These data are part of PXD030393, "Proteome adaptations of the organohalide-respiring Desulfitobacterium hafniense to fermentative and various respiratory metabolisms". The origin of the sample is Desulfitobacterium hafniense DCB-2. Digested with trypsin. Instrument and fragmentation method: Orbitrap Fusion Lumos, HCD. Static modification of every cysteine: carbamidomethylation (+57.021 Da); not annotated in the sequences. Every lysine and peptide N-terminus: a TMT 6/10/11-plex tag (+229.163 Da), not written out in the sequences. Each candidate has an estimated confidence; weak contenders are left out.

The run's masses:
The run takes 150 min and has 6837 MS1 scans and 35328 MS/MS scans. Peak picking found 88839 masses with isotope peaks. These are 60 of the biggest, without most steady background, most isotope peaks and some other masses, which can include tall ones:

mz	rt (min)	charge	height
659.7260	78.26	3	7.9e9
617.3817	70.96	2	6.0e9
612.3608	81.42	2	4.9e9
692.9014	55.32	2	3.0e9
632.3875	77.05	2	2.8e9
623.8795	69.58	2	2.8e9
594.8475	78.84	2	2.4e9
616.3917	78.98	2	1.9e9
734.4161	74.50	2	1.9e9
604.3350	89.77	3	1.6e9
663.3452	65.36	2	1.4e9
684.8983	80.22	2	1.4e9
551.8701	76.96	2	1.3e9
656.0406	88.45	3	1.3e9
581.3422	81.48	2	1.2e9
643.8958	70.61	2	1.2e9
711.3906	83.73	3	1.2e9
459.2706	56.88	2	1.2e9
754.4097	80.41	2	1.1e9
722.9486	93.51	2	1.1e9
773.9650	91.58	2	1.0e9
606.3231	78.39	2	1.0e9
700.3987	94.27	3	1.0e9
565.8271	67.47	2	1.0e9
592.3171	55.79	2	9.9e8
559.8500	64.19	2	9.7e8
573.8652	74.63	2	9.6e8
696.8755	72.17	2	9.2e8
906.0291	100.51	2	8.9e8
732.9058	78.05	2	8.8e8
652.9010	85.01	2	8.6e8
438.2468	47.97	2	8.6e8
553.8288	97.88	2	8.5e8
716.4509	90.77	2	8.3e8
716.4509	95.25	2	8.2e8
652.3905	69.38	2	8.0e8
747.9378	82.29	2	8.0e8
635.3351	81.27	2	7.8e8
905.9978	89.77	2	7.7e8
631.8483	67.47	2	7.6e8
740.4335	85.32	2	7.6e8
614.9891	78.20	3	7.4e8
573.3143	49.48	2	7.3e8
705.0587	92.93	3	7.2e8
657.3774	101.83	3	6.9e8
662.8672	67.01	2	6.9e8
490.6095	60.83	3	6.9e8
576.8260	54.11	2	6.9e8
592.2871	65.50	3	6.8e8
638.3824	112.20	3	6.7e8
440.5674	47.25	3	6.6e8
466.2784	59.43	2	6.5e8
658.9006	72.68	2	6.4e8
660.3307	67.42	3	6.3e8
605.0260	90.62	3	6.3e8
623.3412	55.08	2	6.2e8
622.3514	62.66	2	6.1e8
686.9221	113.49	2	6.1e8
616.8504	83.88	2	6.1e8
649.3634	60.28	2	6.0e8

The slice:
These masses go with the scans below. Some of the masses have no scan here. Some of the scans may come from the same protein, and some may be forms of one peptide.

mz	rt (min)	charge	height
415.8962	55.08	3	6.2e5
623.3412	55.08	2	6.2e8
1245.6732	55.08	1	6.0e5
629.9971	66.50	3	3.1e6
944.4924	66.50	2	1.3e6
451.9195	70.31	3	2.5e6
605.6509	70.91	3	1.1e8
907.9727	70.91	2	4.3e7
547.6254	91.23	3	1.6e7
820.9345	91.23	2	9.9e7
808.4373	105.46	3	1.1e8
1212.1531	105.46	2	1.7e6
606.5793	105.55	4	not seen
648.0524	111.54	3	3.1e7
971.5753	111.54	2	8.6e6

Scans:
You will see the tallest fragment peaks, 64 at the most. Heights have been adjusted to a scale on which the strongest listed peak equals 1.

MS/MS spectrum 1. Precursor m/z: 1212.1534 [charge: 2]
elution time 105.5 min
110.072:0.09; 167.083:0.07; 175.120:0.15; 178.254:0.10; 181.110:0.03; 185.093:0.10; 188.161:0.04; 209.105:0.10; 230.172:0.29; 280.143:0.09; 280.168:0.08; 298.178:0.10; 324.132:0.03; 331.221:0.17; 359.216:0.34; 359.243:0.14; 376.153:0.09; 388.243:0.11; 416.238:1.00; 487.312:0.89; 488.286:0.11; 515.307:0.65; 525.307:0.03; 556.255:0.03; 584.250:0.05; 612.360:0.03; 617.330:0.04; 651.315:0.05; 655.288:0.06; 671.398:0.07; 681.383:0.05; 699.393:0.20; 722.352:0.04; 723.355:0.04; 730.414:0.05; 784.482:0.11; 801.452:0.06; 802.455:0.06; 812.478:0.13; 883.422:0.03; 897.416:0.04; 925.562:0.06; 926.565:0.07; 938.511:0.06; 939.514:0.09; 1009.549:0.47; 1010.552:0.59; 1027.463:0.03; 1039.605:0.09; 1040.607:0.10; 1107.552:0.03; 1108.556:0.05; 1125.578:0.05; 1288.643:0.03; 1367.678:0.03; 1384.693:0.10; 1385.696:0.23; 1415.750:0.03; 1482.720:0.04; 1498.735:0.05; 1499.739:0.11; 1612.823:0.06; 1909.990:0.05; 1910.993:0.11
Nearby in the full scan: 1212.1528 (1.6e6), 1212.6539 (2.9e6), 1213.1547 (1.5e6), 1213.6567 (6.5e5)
Interpretation: EGVPSIINPYDAHALEEAIR
Assignment confidence: 99%
Not ruled out: -
Fragment annotation:
m/z 175.120: y1+
m/z 359.243: y3+
m/z 488.286: y4+
m/z 617.330: y5+
m/z 730.414: y6+
m/z 801.452: y7+
m/z 938.511: y8+
m/z 1009.549: y9+
m/z 1384.693: y12+
m/z 1498.735: y13+
m/z 359.216: b1+
m/z 416.238: b2+
m/z 515.307: b3+
m/z 612.360: b4+
m/z 699.393: b5+
m/z 812.478: b6+
m/z 925.562: b7+
m/z 1039.605: b8+
m/z 1107.552: y10-NH3+
m/z 1367.678: y12-NH3+
m/z 681.383: b5-H2O+
m/z 331.221: a1+
m/z 388.243: a2+
m/z 487.312: a3+
m/z 671.398: a5+
m/z 784.482: a6+
m/z 167.083: int. PS-H2O
m/z 181.110: int. AH-CO
m/z 185.093: int. PS
m/z 209.105: int. AH
m/z 280.143: int. AHA
m/z 280.168: int. PSI-H2O
m/z 298.178: int. PSI
m/z 324.132: int. DAH
m/z 376.153: int. PYD
m/z 525.307: int. PSIIN
m/z 584.250: int. PYDAH
m/z 655.288: int. PYDAHA
m/z 110.072: imm H
m/z 230.172: whole tag
m/z 926.565: b7+ 13C
m/z 1010.552: y9+ 13C
m/z 1040.607: b8+ 13C

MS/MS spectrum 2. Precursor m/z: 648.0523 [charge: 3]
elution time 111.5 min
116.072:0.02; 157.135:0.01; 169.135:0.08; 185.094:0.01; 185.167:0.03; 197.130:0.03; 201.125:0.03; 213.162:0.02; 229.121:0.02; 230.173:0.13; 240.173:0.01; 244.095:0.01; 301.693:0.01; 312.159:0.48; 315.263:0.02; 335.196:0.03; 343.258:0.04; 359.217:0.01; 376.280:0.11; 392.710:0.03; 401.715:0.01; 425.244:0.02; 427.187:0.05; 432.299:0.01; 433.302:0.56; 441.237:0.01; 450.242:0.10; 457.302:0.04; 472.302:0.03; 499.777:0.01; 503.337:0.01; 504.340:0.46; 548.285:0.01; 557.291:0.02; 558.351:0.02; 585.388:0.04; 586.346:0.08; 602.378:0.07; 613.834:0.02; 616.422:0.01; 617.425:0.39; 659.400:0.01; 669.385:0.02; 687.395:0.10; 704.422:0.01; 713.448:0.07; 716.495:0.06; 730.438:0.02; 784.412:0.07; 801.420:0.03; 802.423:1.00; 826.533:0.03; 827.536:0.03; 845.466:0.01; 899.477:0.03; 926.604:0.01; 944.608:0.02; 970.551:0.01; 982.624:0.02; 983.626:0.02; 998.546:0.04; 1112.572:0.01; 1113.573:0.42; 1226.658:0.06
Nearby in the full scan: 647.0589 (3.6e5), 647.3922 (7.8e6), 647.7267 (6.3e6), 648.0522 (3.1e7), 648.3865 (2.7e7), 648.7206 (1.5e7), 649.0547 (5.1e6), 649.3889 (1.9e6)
Interpretation: INETDPVDLVLAGK
Assignment confidence: 99%
Not ruled out: -
Fragment annotation:
m/z 376.280: y1+
m/z 433.302: y2+
m/z 504.340: y3+
m/z 617.425: y4+
m/z 716.495: y5+
m/z 944.608: y7+
m/z 343.258: b1+
m/z 457.302: b2+
m/z 586.346: b3+
m/z 687.395: b4+
m/z 802.423: b5+
m/z 899.477: b6+
m/z 998.546: b7+
m/z 1113.573: b8+
m/z 1226.658: b9+
m/z 926.604: y7-H2O+
m/z 669.385: b4-H2O+
m/z 784.412: b5-H2O+
m/z 315.263: a1+
m/z 558.351: a3+
m/z 659.400: a4+
m/z 970.551: a7+
m/z 169.135: int. PV-CO
m/z 185.167: int. LV-CO
m/z 197.130: int. PV
m/z 201.125: int. DL-CO
m/z 213.162: int. LV
m/z 229.121: int. DL
m/z 244.095: int. NE
m/z 312.159: int. DPV
m/z 425.244: int. PVDL
m/z 427.187: int. DPVD
m/z 230.173: whole tag

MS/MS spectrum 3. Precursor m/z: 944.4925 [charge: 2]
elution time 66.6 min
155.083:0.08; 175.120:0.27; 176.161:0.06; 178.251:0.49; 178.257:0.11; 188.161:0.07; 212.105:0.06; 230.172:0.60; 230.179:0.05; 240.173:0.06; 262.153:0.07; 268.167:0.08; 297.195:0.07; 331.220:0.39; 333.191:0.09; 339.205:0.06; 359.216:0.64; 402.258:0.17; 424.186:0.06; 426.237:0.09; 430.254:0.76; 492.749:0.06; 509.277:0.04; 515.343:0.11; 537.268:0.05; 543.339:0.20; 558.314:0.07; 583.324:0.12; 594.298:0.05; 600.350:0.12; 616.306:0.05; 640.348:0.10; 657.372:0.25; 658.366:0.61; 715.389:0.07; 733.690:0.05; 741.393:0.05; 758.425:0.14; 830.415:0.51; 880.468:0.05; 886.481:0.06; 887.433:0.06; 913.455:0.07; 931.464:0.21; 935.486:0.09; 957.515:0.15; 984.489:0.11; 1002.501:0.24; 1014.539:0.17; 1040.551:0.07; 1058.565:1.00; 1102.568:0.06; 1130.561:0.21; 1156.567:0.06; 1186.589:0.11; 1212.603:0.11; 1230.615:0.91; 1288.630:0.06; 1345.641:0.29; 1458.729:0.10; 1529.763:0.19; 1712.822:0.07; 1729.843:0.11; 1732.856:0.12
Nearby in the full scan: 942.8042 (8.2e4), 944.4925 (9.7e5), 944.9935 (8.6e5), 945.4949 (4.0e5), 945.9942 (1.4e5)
Interpretation: EAIDGDTAQTGPGIASR
Assignment confidence: 99%
Not ruled out: -
Fragment annotation:
m/z 175.120: y1+
m/z 262.153: y2+
m/z 333.191: y3+
m/z 600.350: y6+
m/z 657.372: y7+
m/z 758.425: y8+
m/z 886.481: y9+
m/z 957.515: y10+
m/z 1058.565: y11+
m/z 1230.615: y13+
m/z 1345.641: y14+
m/z 1458.729: y15+
m/z 1529.763: y16+
m/z 359.216: b1+
m/z 430.254: b2+
m/z 543.339: b3+
m/z 658.366: b4+
m/z 715.389: b5+
m/z 830.415: b6+
m/z 931.464: b7+
m/z 1002.501: b8+
m/z 1130.561: b9+
m/z 1288.630: b11+
m/z 583.324: y6-NH3+
m/z 741.393: y8-NH3+
m/z 1040.551: y11-H2O+
m/z 1156.567: y12-NH3+
m/z 1212.603: y13-H2O+
m/z 913.455: b7-H2O+
m/z 984.489: b8-H2O+
m/z 331.220: a1+
m/z 402.258: a2+
m/z 515.343: a3+
m/z 1102.568: a9+
m/z 935.486: precursor-H2O++
m/z 155.083: int. GP
m/z 212.105: int. GPG
m/z 268.167: int. PGI
m/z 339.205: int. PGIA
m/z 426.237: int. PGIAS
m/z 230.172: whole tag

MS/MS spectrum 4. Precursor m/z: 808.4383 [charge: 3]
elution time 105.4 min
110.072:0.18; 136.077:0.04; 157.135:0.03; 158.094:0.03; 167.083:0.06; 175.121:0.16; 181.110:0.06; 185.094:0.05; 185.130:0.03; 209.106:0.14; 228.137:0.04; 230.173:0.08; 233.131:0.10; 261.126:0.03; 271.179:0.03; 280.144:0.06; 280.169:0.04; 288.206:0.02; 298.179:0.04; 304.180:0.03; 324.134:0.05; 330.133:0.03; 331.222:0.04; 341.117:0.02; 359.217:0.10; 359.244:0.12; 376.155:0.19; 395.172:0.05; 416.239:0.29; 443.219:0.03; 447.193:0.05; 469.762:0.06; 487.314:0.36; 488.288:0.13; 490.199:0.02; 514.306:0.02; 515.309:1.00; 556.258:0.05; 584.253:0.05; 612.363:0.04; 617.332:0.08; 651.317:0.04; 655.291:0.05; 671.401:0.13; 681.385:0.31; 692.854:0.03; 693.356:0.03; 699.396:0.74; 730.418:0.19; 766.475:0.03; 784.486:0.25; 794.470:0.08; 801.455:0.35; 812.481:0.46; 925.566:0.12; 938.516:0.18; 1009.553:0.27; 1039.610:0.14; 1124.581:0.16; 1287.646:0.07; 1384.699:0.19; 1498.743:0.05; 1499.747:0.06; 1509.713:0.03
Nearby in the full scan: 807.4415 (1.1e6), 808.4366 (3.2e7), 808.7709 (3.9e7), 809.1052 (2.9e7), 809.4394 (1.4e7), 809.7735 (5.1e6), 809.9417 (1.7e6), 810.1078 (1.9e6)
Same neutral mass as scan 1, at another charge and at about the same time. Recurring here: scan 1's y4+, y5+, y6+, y7+, y8+, y9+, y12+ and y13+.
Interpretation: EGVPSIINPYDAHALEEAIR
Assignment confidence: 99%
Not ruled out: -
Fragment annotation:
m/z 175.121: y1+
m/z 288.206: y2+
m/z 359.244: y3+
m/z 488.288: y4+
m/z 617.332: y5+
m/z 730.418: y6+
m/z 801.455: y7+
m/z 938.516: y8+
m/z 469.762: y8++
m/z 1009.553: y9+
m/z 1124.581: y10+
m/z 1287.646: y11+
m/z 1384.699: y12+
m/z 692.854: y12++
m/z 1498.743: y13+
m/z 359.217: b1+
m/z 416.239: b2+
m/z 515.309: b3+
m/z 612.363: b4+
m/z 699.396: b5+
m/z 812.481: b6+
m/z 925.566: b7+
m/z 1039.610: b8+
m/z 158.094: y1-NH3+
m/z 271.179: y2-NH3+
m/z 681.385: b5-H2O+
m/z 794.470: b6-H2O+
m/z 331.222: a1+
m/z 487.314: a3+
m/z 671.401: a5+
m/z 784.486: a6+
m/z 157.135: int. AL-CO
m/z 167.083: int. PS-H2O
m/z 181.110: int. AH-CO
m/z 185.094: int. PS
m/z 185.130: int. AL
m/z 209.106: int. AH
m/z 228.137: int. IN
m/z 233.131: int. PY-CO
m/z 261.126: int. PY
m/z 280.144: int. AHA
m/z 280.169: int. PSI-H2O
m/z 298.179: int. PSI
m/z 324.134: int. DAH
m/z 330.133: int. EEA
m/z 376.155: int. PYD
m/z 395.172: int. DAHA
m/z 443.219: int. ALEE
m/z 447.193: int. PYDA
m/z 490.199: int. NPYD
m/z 584.253: int. PYDAH
m/z 655.291: int. PYDAHA
m/z 110.072: imm H
m/z 136.077: imm Y
m/z 230.173: whole tag
m/z 693.356: y12++ 13C
m/z 1499.747: y13+ 13C

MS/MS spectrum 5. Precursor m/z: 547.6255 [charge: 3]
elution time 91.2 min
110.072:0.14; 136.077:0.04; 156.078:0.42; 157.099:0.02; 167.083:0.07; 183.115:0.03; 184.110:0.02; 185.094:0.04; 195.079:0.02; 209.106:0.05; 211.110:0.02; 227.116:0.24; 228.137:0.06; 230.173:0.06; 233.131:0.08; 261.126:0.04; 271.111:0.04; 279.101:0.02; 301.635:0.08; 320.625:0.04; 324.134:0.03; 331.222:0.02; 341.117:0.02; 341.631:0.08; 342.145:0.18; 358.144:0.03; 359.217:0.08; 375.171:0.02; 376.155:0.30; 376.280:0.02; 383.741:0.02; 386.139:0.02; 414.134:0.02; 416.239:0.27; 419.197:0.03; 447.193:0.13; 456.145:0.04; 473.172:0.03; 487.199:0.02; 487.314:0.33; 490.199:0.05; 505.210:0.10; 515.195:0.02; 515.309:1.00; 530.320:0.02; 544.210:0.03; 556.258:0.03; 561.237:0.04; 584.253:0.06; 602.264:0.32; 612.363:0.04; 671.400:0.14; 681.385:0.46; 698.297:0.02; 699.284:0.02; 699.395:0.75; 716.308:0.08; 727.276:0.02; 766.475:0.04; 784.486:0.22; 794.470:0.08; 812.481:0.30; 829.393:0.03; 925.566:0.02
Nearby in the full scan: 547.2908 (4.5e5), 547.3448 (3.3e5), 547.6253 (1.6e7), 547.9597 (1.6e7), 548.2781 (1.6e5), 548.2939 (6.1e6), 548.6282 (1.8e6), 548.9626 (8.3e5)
Relative to scan 1, the neutral mass is about 782.44 Da lighter. Shared peaks include scan 1's b1+, b2+, b3+, b4+, b5+, b6+ and b7+. Moved by the same mass: scan 1's y8+ to 156.078 (y1+ here), y9+ to 227.116 (y2+ here), y12+ to 602.264 (y5+ here), y13+ to 716.308 (y6+ here).
Interpretation: EGVPSIINPYDAH
Assignment confidence: 99%
Not ruled out: -
Fragment annotation:
m/z 156.078: y1+
m/z 227.116: y2+
m/z 342.145: y3+
m/z 505.210: y4+
m/z 602.264: y5+
m/z 301.635: y5++
m/z 716.308: y6+
m/z 829.393: y7+
m/z 359.217: b1+
m/z 416.239: b2+
m/z 515.309: b3+
m/z 612.363: b4+
m/z 699.395: b5+
m/z 812.481: b6+
m/z 925.566: b7+
m/z 209.106: y2-H2O+
m/z 324.134: y3-H2O+
m/z 487.199: y4-H2O+
m/z 584.253: y5-H2O+
m/z 698.297: y6-H2O+
m/z 699.284: y6-NH3+
m/z 681.385: b5-H2O+
m/z 794.470: b6-H2O+
m/z 331.222: a1+
m/z 487.314: a3+
m/z 671.400: a5+
m/z 784.486: a6+
m/z 157.099: int. GV
m/z 167.083: int. PS-H2O
m/z 185.094: int. PS
m/z 228.137: int. IN
m/z 233.131: int. PY-CO
m/z 261.126: int. PY
m/z 279.101: int. YD
m/z 375.171: int. NPY
m/z 376.155: int. PYD
m/z 447.193: int. PYDA
m/z 490.199: int. NPYD
m/z 110.072: imm H
m/z 136.077: imm Y
m/z 230.173: whole tag

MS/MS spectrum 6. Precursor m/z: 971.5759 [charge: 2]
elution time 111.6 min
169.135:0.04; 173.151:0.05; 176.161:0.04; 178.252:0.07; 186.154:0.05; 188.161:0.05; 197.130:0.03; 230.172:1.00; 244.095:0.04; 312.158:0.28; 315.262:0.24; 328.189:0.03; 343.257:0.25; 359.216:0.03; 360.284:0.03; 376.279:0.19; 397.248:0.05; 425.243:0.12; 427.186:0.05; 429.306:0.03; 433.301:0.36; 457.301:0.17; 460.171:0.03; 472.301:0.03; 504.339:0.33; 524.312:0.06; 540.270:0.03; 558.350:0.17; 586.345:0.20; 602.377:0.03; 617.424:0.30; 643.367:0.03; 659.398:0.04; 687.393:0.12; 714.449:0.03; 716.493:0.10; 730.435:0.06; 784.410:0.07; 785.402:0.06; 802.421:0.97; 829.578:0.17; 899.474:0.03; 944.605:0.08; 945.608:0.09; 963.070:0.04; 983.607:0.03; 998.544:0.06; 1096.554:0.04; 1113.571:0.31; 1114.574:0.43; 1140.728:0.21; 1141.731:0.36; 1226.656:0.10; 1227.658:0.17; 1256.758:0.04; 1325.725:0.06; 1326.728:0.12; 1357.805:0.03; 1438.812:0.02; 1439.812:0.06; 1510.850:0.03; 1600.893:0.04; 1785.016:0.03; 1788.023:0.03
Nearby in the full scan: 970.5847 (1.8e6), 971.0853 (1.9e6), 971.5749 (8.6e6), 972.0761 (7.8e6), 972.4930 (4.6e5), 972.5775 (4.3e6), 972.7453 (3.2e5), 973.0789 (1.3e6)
The same neutral mass as scan 2, at another charge and at about the same time. Shared peaks include scan 2's b8+, b9+, y1+, y2+, y3+, y4+, y5+ and y7+.
Interpretation: INETDPVDLVLAGK
Assignment confidence: 99%
Not ruled out: -
Fragment annotation:
m/z 376.279: y1+
m/z 433.301: y2+
m/z 504.339: y3+
m/z 617.424: y4+
m/z 716.493: y5+
m/z 829.578: y6+
m/z 944.605: y7+
m/z 1140.728: y9+
m/z 343.257: b1+
m/z 457.301: b2+
m/z 586.345: b3+
m/z 687.393: b4+
m/z 802.421: b5+
m/z 899.474: b6+
m/z 998.544: b7+
m/z 1113.571: b8+
m/z 1226.656: b9+
m/z 1325.725: b10+
m/z 1438.812: b11+
m/z 784.410: b5-H2O+
m/z 785.402: b5-NH3+
m/z 1096.554: b8-NH3+
m/z 315.262: a1+
m/z 429.306: a2+
m/z 558.350: a3+
m/z 659.398: a4+
m/z 963.070: precursor-NH3++
m/z 169.135: int. PV-CO
m/z 197.130: int. PV
m/z 244.095: int. NE
m/z 312.158: int. DPV
m/z 328.189: int. VDL
m/z 425.243: int. PVDL
m/z 427.186: int. DPVD
m/z 460.171: int. NETD
m/z 524.312: int. PVDLV
m/z 230.172: whole tag
m/z 945.608: y7+ 13C
m/z 1114.574: b8+ 13C

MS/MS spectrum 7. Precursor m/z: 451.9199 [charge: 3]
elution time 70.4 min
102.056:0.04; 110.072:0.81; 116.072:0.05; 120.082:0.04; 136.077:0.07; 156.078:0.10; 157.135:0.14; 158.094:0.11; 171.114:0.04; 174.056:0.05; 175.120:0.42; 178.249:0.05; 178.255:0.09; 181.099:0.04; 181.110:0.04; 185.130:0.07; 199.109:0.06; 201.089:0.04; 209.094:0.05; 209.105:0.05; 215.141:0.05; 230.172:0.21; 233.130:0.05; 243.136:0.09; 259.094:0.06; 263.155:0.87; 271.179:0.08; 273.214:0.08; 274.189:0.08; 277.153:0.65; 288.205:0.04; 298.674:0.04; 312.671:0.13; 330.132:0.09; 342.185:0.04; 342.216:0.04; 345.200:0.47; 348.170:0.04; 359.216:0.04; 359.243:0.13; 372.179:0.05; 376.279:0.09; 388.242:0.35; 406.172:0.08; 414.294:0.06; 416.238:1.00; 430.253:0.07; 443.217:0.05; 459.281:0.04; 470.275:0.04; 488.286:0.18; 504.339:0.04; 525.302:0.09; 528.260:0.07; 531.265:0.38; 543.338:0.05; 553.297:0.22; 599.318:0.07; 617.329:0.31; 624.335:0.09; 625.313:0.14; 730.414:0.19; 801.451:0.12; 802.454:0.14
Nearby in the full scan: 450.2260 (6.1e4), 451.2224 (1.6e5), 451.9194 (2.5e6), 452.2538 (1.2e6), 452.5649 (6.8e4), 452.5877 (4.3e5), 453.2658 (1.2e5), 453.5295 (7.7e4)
Relative to scan 1, this peptide measures about 1069.55 Da lighter. Recurring here: that scan's y1+, y3+, y4+, y5+, y6+ and y7+.
Interpretation: DAHALEEAIR
Assignment confidence: 99%
Not ruled out: -
Fragment annotation:
m/z 175.120: y1+
m/z 288.205: y2+
m/z 359.243: y3+
m/z 488.286: y4+
m/z 617.329: y5+
m/z 730.414: y6+
m/z 801.451: y7+
m/z 345.200: b1+
m/z 416.238: b2+
m/z 553.297: b3+
m/z 277.153: b3++
m/z 624.335: b4+
m/z 312.671: b4++
m/z 158.094: y1-NH3+
m/z 271.179: y2-NH3+
m/z 342.216: y3-NH3+
m/z 470.275: y4-H2O+
m/z 599.318: y5-H2O+
m/z 388.242: a2+
m/z 525.302: a3+
m/z 157.135: int. AL-CO
m/z 181.110: int. AH-CO
m/z 185.130: int. AL
m/z 201.089: int. EA
m/z 209.105: int. AH
m/z 215.141: int. LE-CO
m/z 243.136: int. LE
m/z 259.094: int. EE
m/z 330.132: int. EEA
m/z 372.179: int. LEE
m/z 443.217: int. ALEE
m/z 102.056: imm E
m/z 110.072: imm H
m/z 230.172: whole tag

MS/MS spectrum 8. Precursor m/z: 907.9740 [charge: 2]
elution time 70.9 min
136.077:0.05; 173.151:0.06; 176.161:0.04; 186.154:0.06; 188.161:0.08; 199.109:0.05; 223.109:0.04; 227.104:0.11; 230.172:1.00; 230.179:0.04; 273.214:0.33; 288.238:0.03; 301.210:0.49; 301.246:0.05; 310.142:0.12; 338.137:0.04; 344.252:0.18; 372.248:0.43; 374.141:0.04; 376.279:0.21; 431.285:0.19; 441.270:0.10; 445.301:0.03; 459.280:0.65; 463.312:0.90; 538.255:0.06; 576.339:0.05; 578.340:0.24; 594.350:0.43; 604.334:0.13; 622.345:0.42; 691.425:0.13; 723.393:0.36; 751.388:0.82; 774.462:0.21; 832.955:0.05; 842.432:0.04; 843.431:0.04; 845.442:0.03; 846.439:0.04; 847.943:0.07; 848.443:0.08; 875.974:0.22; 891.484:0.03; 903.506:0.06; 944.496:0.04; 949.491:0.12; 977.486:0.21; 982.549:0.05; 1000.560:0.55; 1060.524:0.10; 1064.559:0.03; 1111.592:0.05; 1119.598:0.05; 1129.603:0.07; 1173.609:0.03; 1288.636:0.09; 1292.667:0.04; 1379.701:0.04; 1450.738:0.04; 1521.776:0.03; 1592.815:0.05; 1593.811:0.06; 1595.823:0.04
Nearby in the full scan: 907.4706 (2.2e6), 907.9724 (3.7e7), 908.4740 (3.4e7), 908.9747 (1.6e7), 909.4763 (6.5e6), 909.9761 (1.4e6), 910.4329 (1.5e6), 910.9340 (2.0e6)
Interpretation: AASYEPEM(ox)IDSK
Assignment confidence: 99%
Not ruled out: -
Fragment annotation:
m/z 376.279: y1+
m/z 463.312: y2+
m/z 578.340: y3+
m/z 691.425: y4+
m/z 1064.559: y7+
m/z 301.210: b1+
m/z 372.248: b2+
m/z 459.280: b3+
m/z 622.345: b4+
m/z 751.388: b5+
m/z 848.443: b6+
m/z 977.486: b7+
m/z 445.301: y2-H2O+
m/z 774.462: y5-CH4SO+
m/z 903.506: y6-CH4SO+
m/z 949.491: y6-H2O+
m/z 1000.560: y7-CH4SO+
m/z 1129.603: y8-CH4SO+
m/z 1292.667: y9-CH4SO+
m/z 1379.701: y10-CH4SO+
m/z 1450.738: y11-CH4SO+
m/z 441.270: b3-H2O+
m/z 604.334: b4-H2O+
m/z 1060.524: b8-CH4SO+
m/z 1173.609: b9-CH4SO+
m/z 1288.636: b10-CH4SO+
m/z 273.214: a1+
m/z 344.252: a2+
m/z 431.285: a3+
m/z 594.350: a4+
m/z 723.393: a5+
m/z 875.974: precursor-CH4SO++
m/z 199.109: int. EP-CO
m/z 227.104: int. EP
m/z 374.141: int. PEM(ox)
m/z 136.077: imm Y
m/z 230.172: whole tag

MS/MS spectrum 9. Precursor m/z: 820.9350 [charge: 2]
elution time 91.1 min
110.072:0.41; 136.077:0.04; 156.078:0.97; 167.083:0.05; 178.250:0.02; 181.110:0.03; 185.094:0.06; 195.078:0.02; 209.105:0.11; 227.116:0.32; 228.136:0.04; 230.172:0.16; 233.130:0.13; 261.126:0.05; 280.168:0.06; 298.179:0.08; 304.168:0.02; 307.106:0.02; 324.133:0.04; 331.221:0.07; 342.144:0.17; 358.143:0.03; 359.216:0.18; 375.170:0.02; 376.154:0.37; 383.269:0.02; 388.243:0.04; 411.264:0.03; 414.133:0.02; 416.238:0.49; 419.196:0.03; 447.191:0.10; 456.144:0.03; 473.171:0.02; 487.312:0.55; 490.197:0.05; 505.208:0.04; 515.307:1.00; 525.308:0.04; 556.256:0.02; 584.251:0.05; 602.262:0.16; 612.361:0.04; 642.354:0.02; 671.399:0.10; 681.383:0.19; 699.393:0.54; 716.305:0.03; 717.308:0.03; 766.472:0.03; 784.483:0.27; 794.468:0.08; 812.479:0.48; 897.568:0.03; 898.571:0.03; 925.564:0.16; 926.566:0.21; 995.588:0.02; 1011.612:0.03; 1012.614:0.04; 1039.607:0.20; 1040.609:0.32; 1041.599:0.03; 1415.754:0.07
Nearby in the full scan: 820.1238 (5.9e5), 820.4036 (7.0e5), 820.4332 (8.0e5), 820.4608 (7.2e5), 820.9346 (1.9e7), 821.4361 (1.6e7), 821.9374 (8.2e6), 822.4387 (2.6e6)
The same neutral mass as scan 5, at another charge and at about the same time. Recurring here: scan 5's b6+, b7+, y1+, y2+, y3+, y4+, y5+ and y6+.
Interpretation: EGVPSIINPYDAH
Assignment confidence: 99%
Not ruled out: -
Fragment annotation:
m/z 156.078: y1+
m/z 227.116: y2+
m/z 342.144: y3+
m/z 505.208: y4+
m/z 602.262: y5+
m/z 716.305: y6+
m/z 359.216: b1+
m/z 416.238: b2+
m/z 515.307: b3+
m/z 612.361: b4+
m/z 699.393: b5+
m/z 812.479: b6+
m/z 925.564: b7+
m/z 1039.607: b8+
m/z 209.105: y2-H2O+
m/z 324.133: y3-H2O+
m/z 584.251: y5-H2O+
m/z 681.383: b5-H2O+
m/z 794.468: b6-H2O+
m/z 331.221: a1+
m/z 388.243: a2+
m/z 487.312: a3+
m/z 671.399: a5+
m/z 784.483: a6+
m/z 897.568: a7+
m/z 1011.612: a8+
m/z 167.083: int. PS-H2O
m/z 185.094: int. PS
m/z 228.136: int. IN
m/z 233.130: int. PY-CO
m/z 261.126: int. PY
m/z 280.168: int. PSI-H2O
m/z 298.179: int. PSI
m/z 375.170: int. NPY
m/z 376.154: int. PYD
m/z 411.264: int. PSII
m/z 447.191: int. PYDA
m/z 490.197: int. NPYD
m/z 525.308: int. PSIIN
m/z 110.072: imm H
m/z 136.077: imm Y
m/z 230.172: whole tag
m/z 898.571: a7+ 13C

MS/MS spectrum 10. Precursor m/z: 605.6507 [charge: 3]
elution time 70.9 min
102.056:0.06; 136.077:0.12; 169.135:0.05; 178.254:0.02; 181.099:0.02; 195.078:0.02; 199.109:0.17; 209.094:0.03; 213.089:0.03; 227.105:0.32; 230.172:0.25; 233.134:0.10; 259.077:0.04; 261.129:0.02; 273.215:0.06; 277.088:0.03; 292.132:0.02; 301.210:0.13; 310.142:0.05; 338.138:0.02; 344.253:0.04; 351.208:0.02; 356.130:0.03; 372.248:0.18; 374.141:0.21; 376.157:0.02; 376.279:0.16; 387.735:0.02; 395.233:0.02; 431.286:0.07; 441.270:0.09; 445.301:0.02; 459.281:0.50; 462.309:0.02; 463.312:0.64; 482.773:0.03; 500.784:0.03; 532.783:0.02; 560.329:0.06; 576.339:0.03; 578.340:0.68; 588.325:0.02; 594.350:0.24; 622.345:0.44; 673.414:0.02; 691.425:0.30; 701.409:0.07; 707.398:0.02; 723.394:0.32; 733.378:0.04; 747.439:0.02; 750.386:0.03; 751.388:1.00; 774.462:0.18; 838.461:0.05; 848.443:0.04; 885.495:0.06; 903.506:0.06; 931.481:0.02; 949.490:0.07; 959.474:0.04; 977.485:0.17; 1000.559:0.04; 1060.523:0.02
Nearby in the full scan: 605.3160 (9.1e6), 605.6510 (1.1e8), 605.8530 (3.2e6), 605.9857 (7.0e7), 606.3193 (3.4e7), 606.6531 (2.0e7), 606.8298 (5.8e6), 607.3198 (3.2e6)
The same neutral mass as scan 8, at another charge and at about the same time. Shared peaks include scan 8's b4+, b5+, b6+, b7+, y1+, y2+, y3+ and y4+.
Interpretation: AASYEPEM(ox)IDSK
Assignment confidence: 99%
Not ruled out: -
Fragment annotation:
m/z 376.279: y1+
m/z 463.312: y2+
m/z 578.340: y3+
m/z 691.425: y4+
m/z 838.461: y5+
m/z 532.783: y7++
m/z 301.210: b1+
m/z 372.248: b2+
m/z 459.281: b3+
m/z 622.345: b4+
m/z 751.388: b5+
m/z 848.443: b6+
m/z 977.485: b7+
m/z 445.301: y2-H2O+
m/z 560.329: y3-H2O+
m/z 673.414: y4-H2O+
m/z 774.462: y5-CH4SO+
m/z 903.506: y6-CH4SO+
m/z 949.490: y6-H2O+
m/z 1000.559: y7-CH4SO+
m/z 500.784: y7-CH4SO++
m/z 441.270: b3-H2O+
m/z 733.378: b5-H2O+
m/z 959.474: b7-H2O+
m/z 1060.523: b8-CH4SO+
m/z 273.215: a1+
m/z 344.253: a2+
m/z 431.286: a3+
m/z 594.350: a4+
m/z 723.394: a5+
m/z 199.109: int. EP-CO
m/z 209.094: int. EP-H2O
m/z 227.105: int. EP
m/z 233.134: int. M(ox)I-CO
m/z 259.077: int. EM(ox)-H2O
m/z 261.129: int. M(ox)I
m/z 277.088: int. EM(ox)
m/z 356.130: int. PEM(ox)-H2O
m/z 374.141: int. PEM(ox)
m/z 376.157: int. M(ox)ID
m/z 102.056: imm E
m/z 136.077: imm Y
m/z 230.172: whole tag

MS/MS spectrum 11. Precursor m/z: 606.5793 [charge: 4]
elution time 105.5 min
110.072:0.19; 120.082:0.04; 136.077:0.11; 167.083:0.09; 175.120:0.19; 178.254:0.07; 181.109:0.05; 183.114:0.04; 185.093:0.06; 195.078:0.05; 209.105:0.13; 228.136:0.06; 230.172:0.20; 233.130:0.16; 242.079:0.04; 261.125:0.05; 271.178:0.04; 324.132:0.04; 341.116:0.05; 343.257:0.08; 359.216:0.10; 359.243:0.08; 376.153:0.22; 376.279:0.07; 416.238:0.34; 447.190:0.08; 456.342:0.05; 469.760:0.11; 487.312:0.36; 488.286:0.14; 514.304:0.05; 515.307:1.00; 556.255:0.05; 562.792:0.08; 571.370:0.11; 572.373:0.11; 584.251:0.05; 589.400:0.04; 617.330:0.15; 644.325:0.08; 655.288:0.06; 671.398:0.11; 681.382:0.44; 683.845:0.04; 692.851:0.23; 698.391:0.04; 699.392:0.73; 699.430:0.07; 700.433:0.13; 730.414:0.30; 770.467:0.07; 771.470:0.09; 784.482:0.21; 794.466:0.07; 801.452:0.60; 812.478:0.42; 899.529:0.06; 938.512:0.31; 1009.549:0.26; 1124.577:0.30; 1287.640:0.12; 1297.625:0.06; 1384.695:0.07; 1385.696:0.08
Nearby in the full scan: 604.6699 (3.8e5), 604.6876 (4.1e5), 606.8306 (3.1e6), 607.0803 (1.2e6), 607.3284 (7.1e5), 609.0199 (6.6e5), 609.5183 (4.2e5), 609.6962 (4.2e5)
The same neutral mass as scan 1, in a different charge state and at about the same time. Shared peaks include scan 1's y3+, y4+, y5+, y6+, y7+, y8+, y9+ and y12+.
Interpretation: EGVPSIINPYDAHALEEAIR
Assignment confidence: 99%
Not ruled out: -
Fragment annotation:
m/z 175.120: y1+
m/z 359.243: y3+
m/z 488.286: y4+
m/z 617.330: y5+
m/z 730.414: y6+
m/z 801.452: y7+
m/z 938.512: y8+
m/z 469.760: y8++
m/z 1009.549: y9+
m/z 1124.577: y10+
m/z 562.792: y10++
m/z 1287.640: y11+
m/z 644.325: y11++
m/z 1384.695: y12+
m/z 692.851: y12++
m/z 359.216: b1+
m/z 416.238: b2+
m/z 515.307: b3+
m/z 699.392: b5+
m/z 812.478: b6+
m/z 271.178: y2-NH3+
m/z 683.845: y12-H2O++
m/z 681.382: b5-H2O+
m/z 794.466: b6-H2O+
m/z 487.312: a3+
m/z 671.398: a5+
m/z 784.482: a6+
m/z 167.083: int. PS-H2O
m/z 181.109: int. AH-CO
m/z 185.093: int. PS
m/z 209.105: int. AH
m/z 228.136: int. IN
m/z 233.130: int. PY-CO
m/z 261.125: int. PY
m/z 324.132: int. DAH
m/z 376.153: int. PYD
m/z 447.190: int. PYDA
m/z 584.251: int. PYDAH
m/z 655.288: int. PYDAHA
m/z 110.072: imm H
m/z 136.077: imm Y
m/z 230.172: whole tag
m/z 1385.696: y12+ 13C

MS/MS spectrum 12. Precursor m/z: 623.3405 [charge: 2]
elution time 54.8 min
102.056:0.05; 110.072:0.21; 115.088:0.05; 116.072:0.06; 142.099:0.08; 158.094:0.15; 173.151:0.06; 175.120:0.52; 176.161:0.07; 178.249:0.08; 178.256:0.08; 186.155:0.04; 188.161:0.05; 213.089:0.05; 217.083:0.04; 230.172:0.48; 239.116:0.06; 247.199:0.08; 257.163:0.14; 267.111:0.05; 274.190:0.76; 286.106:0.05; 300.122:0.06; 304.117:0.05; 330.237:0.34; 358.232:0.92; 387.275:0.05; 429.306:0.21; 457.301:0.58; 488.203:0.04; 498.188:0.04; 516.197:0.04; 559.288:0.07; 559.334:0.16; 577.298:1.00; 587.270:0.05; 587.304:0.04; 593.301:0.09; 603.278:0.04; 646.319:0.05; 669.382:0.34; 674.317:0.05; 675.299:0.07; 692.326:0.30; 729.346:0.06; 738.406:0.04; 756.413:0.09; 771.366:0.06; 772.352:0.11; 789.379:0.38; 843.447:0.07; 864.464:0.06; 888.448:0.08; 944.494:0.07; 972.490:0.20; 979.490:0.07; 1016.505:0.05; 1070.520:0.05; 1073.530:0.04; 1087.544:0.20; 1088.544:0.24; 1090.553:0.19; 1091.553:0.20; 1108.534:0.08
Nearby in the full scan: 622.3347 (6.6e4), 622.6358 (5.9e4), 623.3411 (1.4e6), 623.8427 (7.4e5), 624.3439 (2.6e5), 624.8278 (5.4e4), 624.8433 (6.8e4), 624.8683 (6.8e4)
Interpretation: QVPDSSEVR
Assignment confidence: 99%
Not ruled out: -
Fragment annotation:
m/z 175.120: y1+
m/z 274.190: y2+
m/z 577.298: y5+
m/z 692.326: y6+
m/z 789.379: y7+
m/z 888.448: y8+
m/z 358.232: b1+
m/z 457.301: b2+
m/z 669.382: b4+
m/z 756.413: b5+
m/z 843.447: b6+
m/z 972.490: b7+
m/z 158.094: y1-NH3+
m/z 257.163: y2-NH3+
m/z 559.288: y5-H2O+
m/z 674.317: y6-H2O+
m/z 675.299: y6-NH3+
m/z 771.366: y7-H2O+
m/z 772.352: y7-NH3+
m/z 738.406: b5-H2O+
m/z 330.237: a1+
m/z 429.306: a2+
m/z 944.494: a7+
m/z 213.089: int. PD
m/z 217.083: int. SE
m/z 286.106: int. SSE-H2O
m/z 300.122: int. PDS
m/z 304.117: int. SSE
m/z 516.197: int. PDSSE
m/z 102.056: imm E
m/z 230.172: whole tag

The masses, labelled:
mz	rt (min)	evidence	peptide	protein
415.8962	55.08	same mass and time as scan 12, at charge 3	QVPDSSEVR	Electron transfer flavoprotein small subunit (B8FX81)
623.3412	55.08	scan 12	QVPDSSEVR	Electron transfer flavoprotein small subunit (B8FX81)
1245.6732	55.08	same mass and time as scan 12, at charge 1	QVPDSSEVR	Electron transfer flavoprotein small subunit (B8FX81)
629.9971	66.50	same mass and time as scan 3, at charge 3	EAIDGDTAQTGPGIASR	Electron transfer flavoprotein small subunit (B8FX81)
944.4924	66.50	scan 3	EAIDGDTAQTGPGIASR	Electron transfer flavoprotein small subunit (B8FX81)
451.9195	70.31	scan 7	DAHALEEAIR	Electron transfer flavoprotein small subunit (B8FX81)
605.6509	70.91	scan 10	AASYEPEM(ox)IDSK	Electron transfer flavoprotein small subunit (B8FX81)
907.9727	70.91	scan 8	AASYEPEM(ox)IDSK	Electron transfer flavoprotein small subunit (B8FX81)
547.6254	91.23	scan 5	EGVPSIINPYDAH	Electron transfer flavoprotein small subunit (B8FX81)
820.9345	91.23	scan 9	EGVPSIINPYDAH	Electron transfer flavoprotein small subunit (B8FX81)
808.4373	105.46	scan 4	EGVPSIINPYDAHALEEAIR	Electron transfer flavoprotein small subunit (B8FX81)
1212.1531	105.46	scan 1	EGVPSIINPYDAHALEEAIR	Electron transfer flavoprotein small subunit (B8FX81)
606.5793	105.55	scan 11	EGVPSIINPYDAHALEEAIR	Electron transfer flavoprotein small subunit (B8FX81)
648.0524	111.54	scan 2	INETDPVDLVLAGK	Electron transfer flavoprotein small subunit (B8FX81)
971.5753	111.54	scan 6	INETDPVDLVLAGK	Electron transfer flavoprotein small subunit (B8FX81)

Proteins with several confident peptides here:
- Scans 1, 2, 3, 4, 5, 6, 7, 8, 9, 10, 11 and 12: 7 peptides of Electron transfer flavoprotein small subunit (Dhaf_2776, B8FX81). These scans cover residues 9-17, 28-47, 108-138 and 199-210 of its 277 residues.